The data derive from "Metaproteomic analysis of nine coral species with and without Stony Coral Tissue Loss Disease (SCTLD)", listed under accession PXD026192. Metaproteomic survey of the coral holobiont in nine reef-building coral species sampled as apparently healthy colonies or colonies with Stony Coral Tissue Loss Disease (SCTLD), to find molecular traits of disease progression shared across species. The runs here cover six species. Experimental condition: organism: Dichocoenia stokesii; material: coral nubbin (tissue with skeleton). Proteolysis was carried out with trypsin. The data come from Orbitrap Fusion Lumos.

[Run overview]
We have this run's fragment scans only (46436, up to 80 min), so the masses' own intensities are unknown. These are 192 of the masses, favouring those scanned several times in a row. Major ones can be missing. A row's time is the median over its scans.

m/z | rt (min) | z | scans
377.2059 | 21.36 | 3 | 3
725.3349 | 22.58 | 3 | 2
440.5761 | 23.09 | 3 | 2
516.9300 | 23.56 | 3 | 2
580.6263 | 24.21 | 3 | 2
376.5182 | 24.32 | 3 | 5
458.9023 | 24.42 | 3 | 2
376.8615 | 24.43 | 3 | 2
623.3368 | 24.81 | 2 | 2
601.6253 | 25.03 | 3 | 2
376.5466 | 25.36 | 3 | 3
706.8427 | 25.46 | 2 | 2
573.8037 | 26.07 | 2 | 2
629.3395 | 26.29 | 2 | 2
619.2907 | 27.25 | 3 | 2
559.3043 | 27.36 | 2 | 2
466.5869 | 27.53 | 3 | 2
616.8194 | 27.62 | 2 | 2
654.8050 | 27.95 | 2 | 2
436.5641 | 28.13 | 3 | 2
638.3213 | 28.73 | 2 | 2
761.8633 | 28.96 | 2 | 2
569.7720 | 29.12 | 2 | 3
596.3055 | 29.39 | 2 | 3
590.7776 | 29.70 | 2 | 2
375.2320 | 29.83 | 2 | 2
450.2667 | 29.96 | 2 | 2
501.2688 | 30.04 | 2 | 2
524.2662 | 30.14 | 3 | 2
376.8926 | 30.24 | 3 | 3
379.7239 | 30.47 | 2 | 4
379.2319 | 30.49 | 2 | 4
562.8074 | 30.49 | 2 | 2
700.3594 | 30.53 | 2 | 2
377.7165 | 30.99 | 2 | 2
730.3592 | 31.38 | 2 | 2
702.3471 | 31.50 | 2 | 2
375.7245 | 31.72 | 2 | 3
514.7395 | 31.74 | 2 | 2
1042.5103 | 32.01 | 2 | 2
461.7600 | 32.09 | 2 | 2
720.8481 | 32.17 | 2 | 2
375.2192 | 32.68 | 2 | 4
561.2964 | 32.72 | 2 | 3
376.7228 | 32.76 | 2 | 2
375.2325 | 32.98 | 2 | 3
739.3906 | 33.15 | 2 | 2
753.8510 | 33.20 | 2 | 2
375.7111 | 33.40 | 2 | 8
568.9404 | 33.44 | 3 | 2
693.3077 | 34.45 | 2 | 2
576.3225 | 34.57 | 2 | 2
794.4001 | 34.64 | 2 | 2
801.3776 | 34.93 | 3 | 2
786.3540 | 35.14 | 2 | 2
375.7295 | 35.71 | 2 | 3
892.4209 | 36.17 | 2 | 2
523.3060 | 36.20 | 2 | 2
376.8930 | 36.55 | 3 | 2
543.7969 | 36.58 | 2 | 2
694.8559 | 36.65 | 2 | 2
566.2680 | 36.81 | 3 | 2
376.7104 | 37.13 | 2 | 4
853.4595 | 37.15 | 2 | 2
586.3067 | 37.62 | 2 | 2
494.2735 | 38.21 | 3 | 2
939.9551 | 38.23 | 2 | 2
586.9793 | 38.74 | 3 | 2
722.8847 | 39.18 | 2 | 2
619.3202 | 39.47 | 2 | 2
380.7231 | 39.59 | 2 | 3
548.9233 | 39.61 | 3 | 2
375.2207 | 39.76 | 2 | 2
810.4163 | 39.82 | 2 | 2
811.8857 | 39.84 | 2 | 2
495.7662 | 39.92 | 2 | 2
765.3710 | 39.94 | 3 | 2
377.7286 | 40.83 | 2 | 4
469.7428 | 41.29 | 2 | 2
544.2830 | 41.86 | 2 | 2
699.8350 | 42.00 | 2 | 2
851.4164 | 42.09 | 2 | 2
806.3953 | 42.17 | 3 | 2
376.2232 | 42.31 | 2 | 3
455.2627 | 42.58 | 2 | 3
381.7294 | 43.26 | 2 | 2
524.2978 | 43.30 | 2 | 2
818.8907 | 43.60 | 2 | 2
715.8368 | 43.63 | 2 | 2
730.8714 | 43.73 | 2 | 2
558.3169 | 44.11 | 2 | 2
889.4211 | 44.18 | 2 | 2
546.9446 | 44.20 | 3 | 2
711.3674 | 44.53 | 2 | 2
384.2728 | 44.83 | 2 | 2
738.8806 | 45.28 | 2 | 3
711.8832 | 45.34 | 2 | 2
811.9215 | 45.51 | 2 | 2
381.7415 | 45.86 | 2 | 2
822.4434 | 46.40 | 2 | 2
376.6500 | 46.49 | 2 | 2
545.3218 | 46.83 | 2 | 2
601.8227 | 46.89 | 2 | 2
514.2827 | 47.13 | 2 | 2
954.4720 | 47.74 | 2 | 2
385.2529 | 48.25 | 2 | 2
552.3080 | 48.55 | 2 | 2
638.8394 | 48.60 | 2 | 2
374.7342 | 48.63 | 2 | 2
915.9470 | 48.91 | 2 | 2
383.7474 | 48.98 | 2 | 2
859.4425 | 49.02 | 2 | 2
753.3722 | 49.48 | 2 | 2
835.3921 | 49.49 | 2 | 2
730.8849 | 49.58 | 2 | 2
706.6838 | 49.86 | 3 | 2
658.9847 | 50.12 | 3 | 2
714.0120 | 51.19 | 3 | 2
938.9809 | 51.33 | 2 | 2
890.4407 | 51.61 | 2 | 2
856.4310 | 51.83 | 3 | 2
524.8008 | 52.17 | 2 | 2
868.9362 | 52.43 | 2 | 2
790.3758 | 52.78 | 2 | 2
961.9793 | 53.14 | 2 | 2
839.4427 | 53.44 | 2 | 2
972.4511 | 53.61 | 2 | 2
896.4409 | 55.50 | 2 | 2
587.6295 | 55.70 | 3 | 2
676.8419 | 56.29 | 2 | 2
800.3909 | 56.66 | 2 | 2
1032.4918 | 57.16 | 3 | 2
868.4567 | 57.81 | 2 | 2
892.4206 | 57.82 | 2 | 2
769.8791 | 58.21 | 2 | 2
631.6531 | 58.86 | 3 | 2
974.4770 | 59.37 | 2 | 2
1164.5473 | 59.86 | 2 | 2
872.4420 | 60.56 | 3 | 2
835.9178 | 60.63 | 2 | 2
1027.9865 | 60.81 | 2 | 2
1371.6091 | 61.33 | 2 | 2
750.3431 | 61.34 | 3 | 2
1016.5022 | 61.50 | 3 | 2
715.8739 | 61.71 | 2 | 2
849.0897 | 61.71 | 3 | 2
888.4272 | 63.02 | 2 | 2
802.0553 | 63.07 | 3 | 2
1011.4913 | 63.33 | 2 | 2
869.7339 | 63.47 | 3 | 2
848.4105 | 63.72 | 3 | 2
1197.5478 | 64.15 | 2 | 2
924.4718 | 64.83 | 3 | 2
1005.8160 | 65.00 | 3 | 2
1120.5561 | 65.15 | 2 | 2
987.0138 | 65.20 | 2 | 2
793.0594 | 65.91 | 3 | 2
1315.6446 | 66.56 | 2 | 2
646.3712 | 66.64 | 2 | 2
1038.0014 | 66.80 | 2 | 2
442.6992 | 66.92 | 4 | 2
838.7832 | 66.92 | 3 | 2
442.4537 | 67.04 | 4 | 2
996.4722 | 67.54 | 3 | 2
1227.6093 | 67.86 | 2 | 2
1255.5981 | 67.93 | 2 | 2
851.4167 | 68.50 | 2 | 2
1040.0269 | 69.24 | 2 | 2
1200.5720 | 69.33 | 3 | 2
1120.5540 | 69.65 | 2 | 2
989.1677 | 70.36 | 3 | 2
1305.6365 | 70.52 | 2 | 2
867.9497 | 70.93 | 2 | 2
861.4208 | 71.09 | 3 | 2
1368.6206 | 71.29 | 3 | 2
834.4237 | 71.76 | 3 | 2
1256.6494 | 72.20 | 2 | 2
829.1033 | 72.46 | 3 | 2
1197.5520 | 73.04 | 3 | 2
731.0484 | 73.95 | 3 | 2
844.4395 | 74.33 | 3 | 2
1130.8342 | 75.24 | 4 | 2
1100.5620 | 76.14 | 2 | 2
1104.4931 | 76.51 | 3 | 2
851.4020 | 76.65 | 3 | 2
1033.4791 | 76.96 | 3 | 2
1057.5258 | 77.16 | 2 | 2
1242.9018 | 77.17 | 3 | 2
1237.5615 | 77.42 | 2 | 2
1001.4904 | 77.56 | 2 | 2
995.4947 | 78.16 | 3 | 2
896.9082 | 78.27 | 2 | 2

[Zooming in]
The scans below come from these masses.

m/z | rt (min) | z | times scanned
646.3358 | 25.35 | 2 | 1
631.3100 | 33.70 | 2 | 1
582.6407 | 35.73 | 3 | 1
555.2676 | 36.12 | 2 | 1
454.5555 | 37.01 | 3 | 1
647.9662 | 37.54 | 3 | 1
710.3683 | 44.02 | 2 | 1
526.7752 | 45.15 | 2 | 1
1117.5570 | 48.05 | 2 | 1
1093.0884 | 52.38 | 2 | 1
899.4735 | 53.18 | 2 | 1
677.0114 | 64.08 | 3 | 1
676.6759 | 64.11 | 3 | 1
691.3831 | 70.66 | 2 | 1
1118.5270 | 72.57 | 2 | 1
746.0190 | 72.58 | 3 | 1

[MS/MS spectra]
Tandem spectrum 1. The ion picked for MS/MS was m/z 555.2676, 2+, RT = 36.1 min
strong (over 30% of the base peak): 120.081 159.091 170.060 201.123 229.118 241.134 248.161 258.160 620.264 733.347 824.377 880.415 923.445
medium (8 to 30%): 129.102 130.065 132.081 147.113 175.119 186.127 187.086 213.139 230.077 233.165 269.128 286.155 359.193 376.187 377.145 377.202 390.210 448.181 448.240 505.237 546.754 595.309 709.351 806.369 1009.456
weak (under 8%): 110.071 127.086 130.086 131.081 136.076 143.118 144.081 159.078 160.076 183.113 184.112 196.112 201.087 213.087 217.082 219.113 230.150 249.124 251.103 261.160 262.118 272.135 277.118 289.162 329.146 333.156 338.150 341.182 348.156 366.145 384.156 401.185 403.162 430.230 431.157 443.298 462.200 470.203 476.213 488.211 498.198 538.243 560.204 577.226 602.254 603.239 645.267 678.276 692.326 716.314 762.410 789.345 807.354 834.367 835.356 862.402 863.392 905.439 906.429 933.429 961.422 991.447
Peak labels:
147.113	y1+
248.161	y2+
377.202	y3+
448.240	y4+
595.309	y5+
709.351	y6+
824.377	y7+
923.445	y8+
286.155	b2+
401.185	b3+
129.102	y1-H2O+
130.086	y1-NH3+
230.150	y2-H2O+
359.193	y3-H2O+
430.230	y4-H2O+
692.326	y6-NH3+
806.369	y7-H2O+
807.354	y7-NH3+
905.439	y8-H2O+
498.198	b4-NH3+
645.267	b5-NH3+
258.160	a2+
546.754	parent-NH3++
329.146	internal VDN
333.156	internal NFA
348.156	internal FAE
377.145	internal DNF
448.181	internal DNFA
462.200	internal NFAE
476.213	internal VDNF
120.081	F immonium
159.091	W immonium
First choice: WVDNFAETK (confident)
Another precursor seems to contribute: VEFLDDTNR (2+), giving y1+ 175.119, b2+ 229.118, y2+ 289.162, b3+ 376.187, y3+ 390.210, y4+ 505.237, y5+ 620.264, y6+ 733.347, y7+ 880.415, y8+ 1009.456

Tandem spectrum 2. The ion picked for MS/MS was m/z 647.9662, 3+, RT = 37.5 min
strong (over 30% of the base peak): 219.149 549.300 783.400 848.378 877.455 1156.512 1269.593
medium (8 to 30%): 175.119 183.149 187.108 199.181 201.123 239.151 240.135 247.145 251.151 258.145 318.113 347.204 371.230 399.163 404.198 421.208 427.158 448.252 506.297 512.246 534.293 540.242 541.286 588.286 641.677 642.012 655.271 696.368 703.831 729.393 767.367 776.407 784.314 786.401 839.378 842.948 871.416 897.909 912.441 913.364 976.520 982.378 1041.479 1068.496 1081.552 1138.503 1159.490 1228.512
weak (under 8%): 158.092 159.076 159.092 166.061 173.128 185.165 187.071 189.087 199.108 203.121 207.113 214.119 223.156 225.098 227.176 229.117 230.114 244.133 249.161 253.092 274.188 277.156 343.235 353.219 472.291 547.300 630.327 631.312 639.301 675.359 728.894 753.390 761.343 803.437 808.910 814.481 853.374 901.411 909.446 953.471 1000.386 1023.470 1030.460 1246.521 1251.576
Peak labels: no ion series assigned
First choice: no reliable match

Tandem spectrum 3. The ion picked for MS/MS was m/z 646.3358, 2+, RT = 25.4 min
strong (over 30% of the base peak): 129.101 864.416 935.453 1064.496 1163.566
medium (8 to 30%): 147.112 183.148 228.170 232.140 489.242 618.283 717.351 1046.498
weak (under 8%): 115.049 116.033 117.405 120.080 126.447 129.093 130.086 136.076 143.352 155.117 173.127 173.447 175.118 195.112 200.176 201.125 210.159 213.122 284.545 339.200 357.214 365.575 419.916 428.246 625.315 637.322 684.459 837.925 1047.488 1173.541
Peak labels:
175.118	y1+
232.140	y2+
489.242	y4+
618.283	y5+
717.351	y6+
864.416	y7+
935.453	y8+
1064.496	y9+
1163.566	y10+
228.170	b2+
357.214	b3+
428.246	b4+
1046.498	y9-H2O+
210.159	b2-H2O+
339.200	b3-H2O+
200.176	a2+
637.322	parent-H2O++
120.080	F immonium
First choice: KVEAFVEQEGR (confident)

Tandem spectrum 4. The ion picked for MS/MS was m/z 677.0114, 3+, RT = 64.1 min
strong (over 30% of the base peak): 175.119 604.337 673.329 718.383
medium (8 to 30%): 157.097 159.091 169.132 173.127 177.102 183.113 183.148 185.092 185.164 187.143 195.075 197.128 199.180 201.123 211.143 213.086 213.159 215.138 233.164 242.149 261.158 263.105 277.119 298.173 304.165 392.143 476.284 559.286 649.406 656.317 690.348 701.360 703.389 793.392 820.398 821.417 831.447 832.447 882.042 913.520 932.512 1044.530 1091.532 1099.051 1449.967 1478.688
Peak labels:
175.119	y1+
476.284	y4+
604.337	y6+
718.383	y7+
932.512	y9+
185.092	b2+
298.173	b3+
559.286	b5+
673.329	b6+
820.398	b7+
701.360	y7-NH3+
1044.530	y10-NH3+
157.097	a2+
First choice: SPIFNNFFETINGASTIR with an M+1 precursor (confident)

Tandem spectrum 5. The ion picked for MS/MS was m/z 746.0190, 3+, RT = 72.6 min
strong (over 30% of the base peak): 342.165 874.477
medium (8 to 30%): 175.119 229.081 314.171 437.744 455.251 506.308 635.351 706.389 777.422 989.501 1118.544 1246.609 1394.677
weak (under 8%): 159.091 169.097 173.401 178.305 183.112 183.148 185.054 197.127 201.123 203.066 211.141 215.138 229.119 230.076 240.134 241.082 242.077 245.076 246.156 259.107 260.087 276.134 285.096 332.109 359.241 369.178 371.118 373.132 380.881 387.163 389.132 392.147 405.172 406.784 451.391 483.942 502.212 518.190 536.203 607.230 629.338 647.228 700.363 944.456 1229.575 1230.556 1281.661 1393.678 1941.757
Peak labels:
175.119	y1+
246.156	y2+
359.241	y3+
506.308	y4+
635.351	y5+
706.389	y6+
777.422	y7+
874.477	y8+
437.744	y8++
989.501	y9+
1118.544	y10+
1246.609	y11+
1393.678	y12+
229.081	b2+
342.165	b3+
455.251	b4+
1229.575	y11-NH3+
314.171	a3+
169.097	internal PA
185.054	internal SD-H2O
201.123	internal DL-CO
203.066	internal SD
229.119	internal DL
240.134	internal PAA
242.077	internal GSD-H2O
245.076	internal DE
260.087	internal GSD
276.134	internal FQ
332.109	internal SDE
369.178	internal PAAE
373.132	internal QED
389.132	internal GSDE
392.147	internal DEF
1394.677	y12+ 13C
First choice: [+42.0106]-ADLLGSDEFQEDPAAEFLAR (confident)

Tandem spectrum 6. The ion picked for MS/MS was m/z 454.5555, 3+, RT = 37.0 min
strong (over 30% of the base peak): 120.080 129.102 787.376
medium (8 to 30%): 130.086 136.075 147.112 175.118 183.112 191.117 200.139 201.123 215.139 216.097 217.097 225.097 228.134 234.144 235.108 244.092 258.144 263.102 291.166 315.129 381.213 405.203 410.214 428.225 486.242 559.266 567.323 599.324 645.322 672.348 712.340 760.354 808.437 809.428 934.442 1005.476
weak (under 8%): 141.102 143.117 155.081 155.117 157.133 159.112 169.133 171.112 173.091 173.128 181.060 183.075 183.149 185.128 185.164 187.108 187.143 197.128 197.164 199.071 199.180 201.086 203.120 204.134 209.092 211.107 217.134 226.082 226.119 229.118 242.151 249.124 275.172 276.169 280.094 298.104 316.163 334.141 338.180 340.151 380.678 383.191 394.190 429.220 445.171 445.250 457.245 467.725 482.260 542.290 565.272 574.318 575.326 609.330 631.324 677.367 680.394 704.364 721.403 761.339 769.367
Peak labels:
147.112	y1+
204.134	y2+
291.166	y3+
428.225	y4+
559.266	y5+
672.348	y6+
787.376	y7+
394.190	y7++
467.725	y8++
1005.476	y9+
228.134	b2+
129.102	y1-H2O+
130.086	y1-NH3+
187.108	y2-NH3+
410.214	y4-H2O+
769.367	y7-H2O+
211.107	b2-NH3+
340.151	b3-NH3+
200.139	a2+
315.129	internal NEA
334.141	internal AFD
120.080	F immonium
First choice: INEAFDLMHSGK (confident)

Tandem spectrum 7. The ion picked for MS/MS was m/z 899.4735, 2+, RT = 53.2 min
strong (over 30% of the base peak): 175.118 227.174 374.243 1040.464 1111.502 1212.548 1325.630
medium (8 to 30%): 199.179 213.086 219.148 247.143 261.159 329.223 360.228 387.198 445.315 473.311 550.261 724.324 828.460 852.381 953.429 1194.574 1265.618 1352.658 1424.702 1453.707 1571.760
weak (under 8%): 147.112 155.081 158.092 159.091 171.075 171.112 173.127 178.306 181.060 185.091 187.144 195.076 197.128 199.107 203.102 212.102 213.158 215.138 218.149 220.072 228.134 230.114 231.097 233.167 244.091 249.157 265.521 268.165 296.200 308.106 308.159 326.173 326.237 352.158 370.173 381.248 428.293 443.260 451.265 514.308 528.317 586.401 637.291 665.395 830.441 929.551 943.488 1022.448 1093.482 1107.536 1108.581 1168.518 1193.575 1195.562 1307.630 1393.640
Peak labels: no ion series assigned
First choice: no reliable match

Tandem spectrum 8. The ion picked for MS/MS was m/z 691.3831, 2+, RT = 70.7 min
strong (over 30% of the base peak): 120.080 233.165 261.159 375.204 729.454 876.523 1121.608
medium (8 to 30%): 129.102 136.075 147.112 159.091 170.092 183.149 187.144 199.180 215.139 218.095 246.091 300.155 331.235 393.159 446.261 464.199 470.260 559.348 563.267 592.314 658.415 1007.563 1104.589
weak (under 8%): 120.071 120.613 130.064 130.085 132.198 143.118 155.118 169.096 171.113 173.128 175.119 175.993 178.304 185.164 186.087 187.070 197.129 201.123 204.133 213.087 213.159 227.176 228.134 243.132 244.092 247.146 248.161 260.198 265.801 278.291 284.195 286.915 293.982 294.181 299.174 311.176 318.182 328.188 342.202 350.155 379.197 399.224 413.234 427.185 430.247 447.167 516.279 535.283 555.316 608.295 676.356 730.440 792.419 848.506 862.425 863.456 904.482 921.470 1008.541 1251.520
Peak labels:
147.112	y1+
260.198	y2+
331.235	y3+
446.261	y4+
559.348	y5+
658.415	y6+
729.454	y7+
876.523	y8+
1007.563	y9+
1121.608	y10+
261.159	b2+
375.204	b3+
129.102	y1-H2O+
130.085	y1-NH3+
430.247	y8-NH3++
1104.589	y10-NH3+
233.165	a2+
143.118	internal AV-CO
171.113	internal AV
185.164	internal VL-CO
187.070	internal DA
213.159	internal VL
218.095	internal NM-CO
228.134	internal IN
246.091	internal NM
284.195	internal AVL
300.155	internal LDA
318.182	internal FAV
328.188	internal VLD
350.155	internal MFA
393.159	internal NMF
399.224	internal AVLD
464.199	internal NMFA
120.080	F immonium
First choice: FINMFAVLDALK (confident)

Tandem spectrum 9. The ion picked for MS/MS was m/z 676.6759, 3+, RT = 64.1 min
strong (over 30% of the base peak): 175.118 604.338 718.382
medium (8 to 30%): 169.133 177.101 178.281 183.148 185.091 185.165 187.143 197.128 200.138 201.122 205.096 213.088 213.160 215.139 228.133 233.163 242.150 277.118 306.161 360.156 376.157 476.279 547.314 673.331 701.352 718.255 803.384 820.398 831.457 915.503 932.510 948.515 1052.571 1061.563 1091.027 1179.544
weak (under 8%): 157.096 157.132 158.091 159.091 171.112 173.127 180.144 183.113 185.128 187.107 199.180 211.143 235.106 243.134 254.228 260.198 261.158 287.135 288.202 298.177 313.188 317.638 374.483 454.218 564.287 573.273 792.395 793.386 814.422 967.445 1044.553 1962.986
Peak labels:
175.118	y1+
288.202	y2+
476.279	y4+
547.314	y5+
604.338	y6+
718.382	y7+
831.457	y8+
932.510	y9+
1061.563	y10+
792.395	y14++
185.091	b2+
298.177	b3+
673.331	b6+
820.398	b7+
158.091	y1-NH3+
701.352	y7-NH3+
915.503	y9-NH3+
803.384	b7-NH3+
1179.544	b10-H2O+
157.096	a2+
183.148	internal PI-CO
187.143	internal TI-CO
197.128	internal TI-H2O
200.138	internal IN-CO
211.143	internal PI
215.139	internal TI
228.133	internal IN
233.163	internal IF-CO
261.158	internal IF
277.118	internal FE
First choice: SPIFNNFFETINGASTIR (confident)

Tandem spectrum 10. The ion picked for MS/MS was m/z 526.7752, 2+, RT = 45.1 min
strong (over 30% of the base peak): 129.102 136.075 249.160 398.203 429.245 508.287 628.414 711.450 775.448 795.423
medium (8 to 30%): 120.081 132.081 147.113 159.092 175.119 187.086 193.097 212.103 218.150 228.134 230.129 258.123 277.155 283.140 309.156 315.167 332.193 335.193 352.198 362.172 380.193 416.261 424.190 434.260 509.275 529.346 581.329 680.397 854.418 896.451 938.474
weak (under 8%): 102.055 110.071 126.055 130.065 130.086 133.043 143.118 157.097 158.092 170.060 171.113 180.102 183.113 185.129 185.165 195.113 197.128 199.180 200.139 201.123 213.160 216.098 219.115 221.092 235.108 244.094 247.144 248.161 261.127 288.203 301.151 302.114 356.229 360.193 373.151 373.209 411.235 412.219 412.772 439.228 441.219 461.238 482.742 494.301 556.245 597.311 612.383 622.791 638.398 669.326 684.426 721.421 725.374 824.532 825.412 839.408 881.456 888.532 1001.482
Peak labels:
147.113	y1+
441.219	y3+
556.245	y4+
669.326	y5+
825.412	y7+
896.451	y8+
157.097	b2+
228.134	b3+
130.086	y1-NH3+
261.127	y2-NH3+
424.190	y3-NH3+
129.102	a2+
200.139	a3+
136.075	Y immonium
First choice: GVAGVLDYMK (leaning)

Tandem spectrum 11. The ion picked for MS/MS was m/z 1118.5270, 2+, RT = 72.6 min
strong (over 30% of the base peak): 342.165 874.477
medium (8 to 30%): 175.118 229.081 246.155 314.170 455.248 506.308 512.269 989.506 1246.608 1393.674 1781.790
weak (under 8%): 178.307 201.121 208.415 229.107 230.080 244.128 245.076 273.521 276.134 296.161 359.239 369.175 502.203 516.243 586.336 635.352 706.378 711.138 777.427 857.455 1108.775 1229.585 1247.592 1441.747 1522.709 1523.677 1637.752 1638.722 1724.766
Same neutral mass as scan 5, at another charge and at about the same time. Shared peaks include that scan's y4+, y5+, y6+, y7+, y8+, y9+, y11+ and y12+.
Peak labels:
175.118	y1+
246.155	y2+
359.239	y3+
506.308	y4+
635.352	y5+
706.378	y6+
777.427	y7+
874.477	y8+
989.506	y9+
1246.608	y11+
1393.674	y12+
1522.709	y13+
1637.752	y14+
1724.766	y15+
1781.790	y16+
229.081	b2+
342.165	b3+
455.248	b4+
512.269	b5+
857.455	y8-NH3+
1229.585	y11-NH3+
314.170	a3+
245.076	internal DE
276.134	internal FQ
369.175	internal PAAE
516.243	internal PAAEF
First choice: [+42.0106]-ADLLGSDEFQEDPAAEFLAR (confident)

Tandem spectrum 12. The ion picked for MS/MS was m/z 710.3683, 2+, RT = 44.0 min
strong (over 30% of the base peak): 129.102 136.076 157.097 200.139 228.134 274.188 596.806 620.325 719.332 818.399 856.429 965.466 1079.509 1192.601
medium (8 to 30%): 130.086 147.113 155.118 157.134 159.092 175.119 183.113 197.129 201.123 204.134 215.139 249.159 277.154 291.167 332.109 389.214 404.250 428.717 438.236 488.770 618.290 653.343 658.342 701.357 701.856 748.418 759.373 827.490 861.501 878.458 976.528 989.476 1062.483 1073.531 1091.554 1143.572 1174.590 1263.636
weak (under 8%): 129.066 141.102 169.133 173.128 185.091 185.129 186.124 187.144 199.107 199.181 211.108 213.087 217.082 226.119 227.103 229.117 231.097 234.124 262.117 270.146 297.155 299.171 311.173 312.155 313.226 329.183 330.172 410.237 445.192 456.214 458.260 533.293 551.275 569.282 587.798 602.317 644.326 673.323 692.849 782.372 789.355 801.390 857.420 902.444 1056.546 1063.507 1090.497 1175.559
Peak labels:
175.119	y1+
274.188	y2+
389.214	y3+
618.290	y5+
719.332	y6+
818.399	y7+
965.466	y8+
1079.509	y9+
1192.601	y10+
596.806	y10++
1263.636	y11+
157.097	b2+
228.134	b3+
1062.483	y9-NH3+
1174.590	y10-H2O+
1175.559	y10-NH3+
587.798	y10-H2O++
438.236	b5-NH3+
129.102	a2+
200.139	a3+
701.357	parent-H2O++
701.856	parent-NH3++
157.134	internal AI-CO
173.128	internal VT-CO
183.113	internal VT-H2O
185.129	internal AI
201.123	internal VT
234.124	internal NF-CO
262.117	internal NF
299.171	internal AIN
First choice: GVAINFVTNDDVR (confident)

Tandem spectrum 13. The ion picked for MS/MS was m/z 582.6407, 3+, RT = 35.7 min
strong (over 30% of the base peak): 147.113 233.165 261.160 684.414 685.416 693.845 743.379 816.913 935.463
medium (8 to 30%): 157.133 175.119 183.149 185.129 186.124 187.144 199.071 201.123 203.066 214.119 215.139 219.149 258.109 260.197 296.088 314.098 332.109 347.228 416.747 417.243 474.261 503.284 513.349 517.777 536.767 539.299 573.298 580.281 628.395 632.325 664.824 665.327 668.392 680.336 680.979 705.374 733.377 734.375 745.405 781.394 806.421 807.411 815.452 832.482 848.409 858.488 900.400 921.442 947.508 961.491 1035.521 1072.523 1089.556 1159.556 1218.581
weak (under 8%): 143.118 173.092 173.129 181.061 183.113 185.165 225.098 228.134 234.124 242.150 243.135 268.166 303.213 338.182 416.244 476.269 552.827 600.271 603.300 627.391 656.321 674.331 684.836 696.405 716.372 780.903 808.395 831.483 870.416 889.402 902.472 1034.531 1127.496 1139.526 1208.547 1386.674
Peak labels:
147.113	y1+
260.197	y2+
347.228	y3+
476.269	y4+
705.374	y6+
806.421	y7+
935.463	y8+
1072.523	y9+
536.767	y9++
1159.556	y10+
580.281	y10++
665.327	y12++
1386.674	y13+
693.845	y13++
743.379	y14++
816.913	y15++
261.160	b2+
417.243	b4+
656.321	y12-H2O++
684.836	y13-H2O++
734.375	y14-H2O++
808.395	y15-NH3++
233.165	a2+
173.129	internal LS-CO
183.113	internal LS-H2O
201.123	internal LS
214.119	internal VGG
225.098	internal SH
228.134	internal GGL
258.109	internal QE
338.182	internal LSH
First choice: LFVGGLSHETTQESLK (confident)

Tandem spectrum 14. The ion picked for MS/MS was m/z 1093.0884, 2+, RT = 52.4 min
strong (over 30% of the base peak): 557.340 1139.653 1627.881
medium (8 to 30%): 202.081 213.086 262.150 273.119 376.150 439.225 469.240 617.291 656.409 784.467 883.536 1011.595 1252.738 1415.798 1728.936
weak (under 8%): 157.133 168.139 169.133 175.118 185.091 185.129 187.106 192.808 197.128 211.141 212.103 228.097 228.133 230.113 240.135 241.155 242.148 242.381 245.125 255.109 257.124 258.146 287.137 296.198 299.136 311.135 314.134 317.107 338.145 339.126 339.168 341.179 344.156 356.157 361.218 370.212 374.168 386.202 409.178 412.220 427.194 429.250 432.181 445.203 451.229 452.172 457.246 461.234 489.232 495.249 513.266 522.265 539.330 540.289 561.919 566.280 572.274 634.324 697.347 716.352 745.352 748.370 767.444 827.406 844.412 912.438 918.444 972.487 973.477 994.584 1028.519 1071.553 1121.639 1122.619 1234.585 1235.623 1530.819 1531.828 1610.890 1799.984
Peak labels:
175.118	y1+
262.150	y2+
361.218	y3+
557.340	y5+
656.409	y6+
784.467	y7+
883.536	y8+
1011.595	y9+
1139.653	y10+
1252.738	y11+
1415.798	y12+
1530.819	y13+
1627.881	y14+
1728.936	y15+
185.129	b2+
386.202	b5+
457.246	b6+
245.125	y2-NH3+
539.330	y5-H2O+
767.444	y7-NH3+
1121.639	y10-H2O+
1122.619	y10-NH3+
439.225	b6-H2O+
157.133	a2+
169.133	internal VP-CO
185.091	internal PD-CO
187.106	internal VS
197.128	internal VP
202.081	internal SGG
212.103	internal GAT-H2O
213.086	internal PD
228.133	internal QV
230.113	internal GAT
242.148	internal LQ
257.124	internal QQ
273.119	internal ASGG
287.137	internal GGAT
296.198	internal VPV
314.134	internal TPD
376.150	internal PDY
489.232	internal PDYL
617.291	internal PDYLQ
745.352	internal PDYLQQ
1531.828	y13+ 13C
First choice: LASGGATPDYLQQVQVPVVSR (confident)

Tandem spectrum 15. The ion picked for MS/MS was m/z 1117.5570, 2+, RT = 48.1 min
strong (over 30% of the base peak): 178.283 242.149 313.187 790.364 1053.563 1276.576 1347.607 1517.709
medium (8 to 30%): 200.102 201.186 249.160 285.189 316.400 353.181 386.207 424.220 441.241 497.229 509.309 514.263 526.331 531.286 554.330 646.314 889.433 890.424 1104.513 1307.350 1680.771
Peak labels:
531.286	y4+
646.314	y5+
790.364	y7+
889.433	y8+
1104.513	y10+
1276.576	y12+
1347.607	y13+
1517.709	y15+
1680.771	y16+
242.149	b3+
313.187	b4+
441.241	b5+
554.330	b6+
386.207	y3-NH3+
514.263	y4-NH3+
424.220	b5-NH3+
285.189	a4+
526.331	a6+
200.102	internal AQ
First choice: AGLAQLYGIAGDTNVSGDQQQK (confident)

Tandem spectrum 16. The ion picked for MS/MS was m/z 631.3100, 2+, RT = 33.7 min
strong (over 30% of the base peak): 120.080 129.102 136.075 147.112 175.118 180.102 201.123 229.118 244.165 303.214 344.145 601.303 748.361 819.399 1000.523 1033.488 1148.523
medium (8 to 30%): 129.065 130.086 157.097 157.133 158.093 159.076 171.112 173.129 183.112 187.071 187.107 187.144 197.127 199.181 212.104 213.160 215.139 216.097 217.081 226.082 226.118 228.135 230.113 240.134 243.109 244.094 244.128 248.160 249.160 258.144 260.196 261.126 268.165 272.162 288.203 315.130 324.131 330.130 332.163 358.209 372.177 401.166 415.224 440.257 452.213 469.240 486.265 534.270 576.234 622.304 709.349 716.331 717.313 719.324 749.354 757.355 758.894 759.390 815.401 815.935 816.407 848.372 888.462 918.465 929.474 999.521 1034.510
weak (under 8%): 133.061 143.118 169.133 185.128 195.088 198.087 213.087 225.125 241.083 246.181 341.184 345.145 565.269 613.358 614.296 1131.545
Peak labels:
147.112	y1+
244.165	y2+
358.209	y3+
486.265	y4+
748.361	y6+
819.399	y7+
918.465	y8+
1033.488	y9+
1148.523	y10+
229.118	b2+
344.145	b3+
129.102	y1-H2O+
130.086	y1-NH3+
341.184	y3-NH3+
469.240	y4-NH3+
201.123	a2+
622.304	parent-H2O++
330.130	internal DDV
401.166	internal DDVA
120.080	F immonium
First choice: IDDVAFDQNPK (confident)

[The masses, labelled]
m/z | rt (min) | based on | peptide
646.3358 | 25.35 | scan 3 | KVEAFVEQEGR
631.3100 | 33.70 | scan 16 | IDDVAFDQNPK
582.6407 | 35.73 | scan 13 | LFVGGLSHETTQESLK
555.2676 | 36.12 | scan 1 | WVDNFAETK
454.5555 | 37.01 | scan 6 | INEAFDLMHSGK
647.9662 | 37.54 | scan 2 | unknown
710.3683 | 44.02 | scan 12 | GVAINFVTNDDVR
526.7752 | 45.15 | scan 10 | GVAGVLDYMK (uncertain)
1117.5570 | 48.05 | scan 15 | AGLAQLYGIAGDTNVSGDQQQK
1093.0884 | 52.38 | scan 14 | LASGGATPDYLQQVQVPVVSR
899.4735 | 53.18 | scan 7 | unknown
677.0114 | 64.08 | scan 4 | SPIFNNFFETINGASTIR with an M+1 precursor
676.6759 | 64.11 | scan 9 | SPIFNNFFETINGASTIR
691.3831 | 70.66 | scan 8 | FINMFAVLDALK
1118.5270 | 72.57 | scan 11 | [+42.0106]-ADLLGSDEFQEDPAAEFLAR
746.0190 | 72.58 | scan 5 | [+42.0106]-ADLLGSDEFQEDPAAEFLAR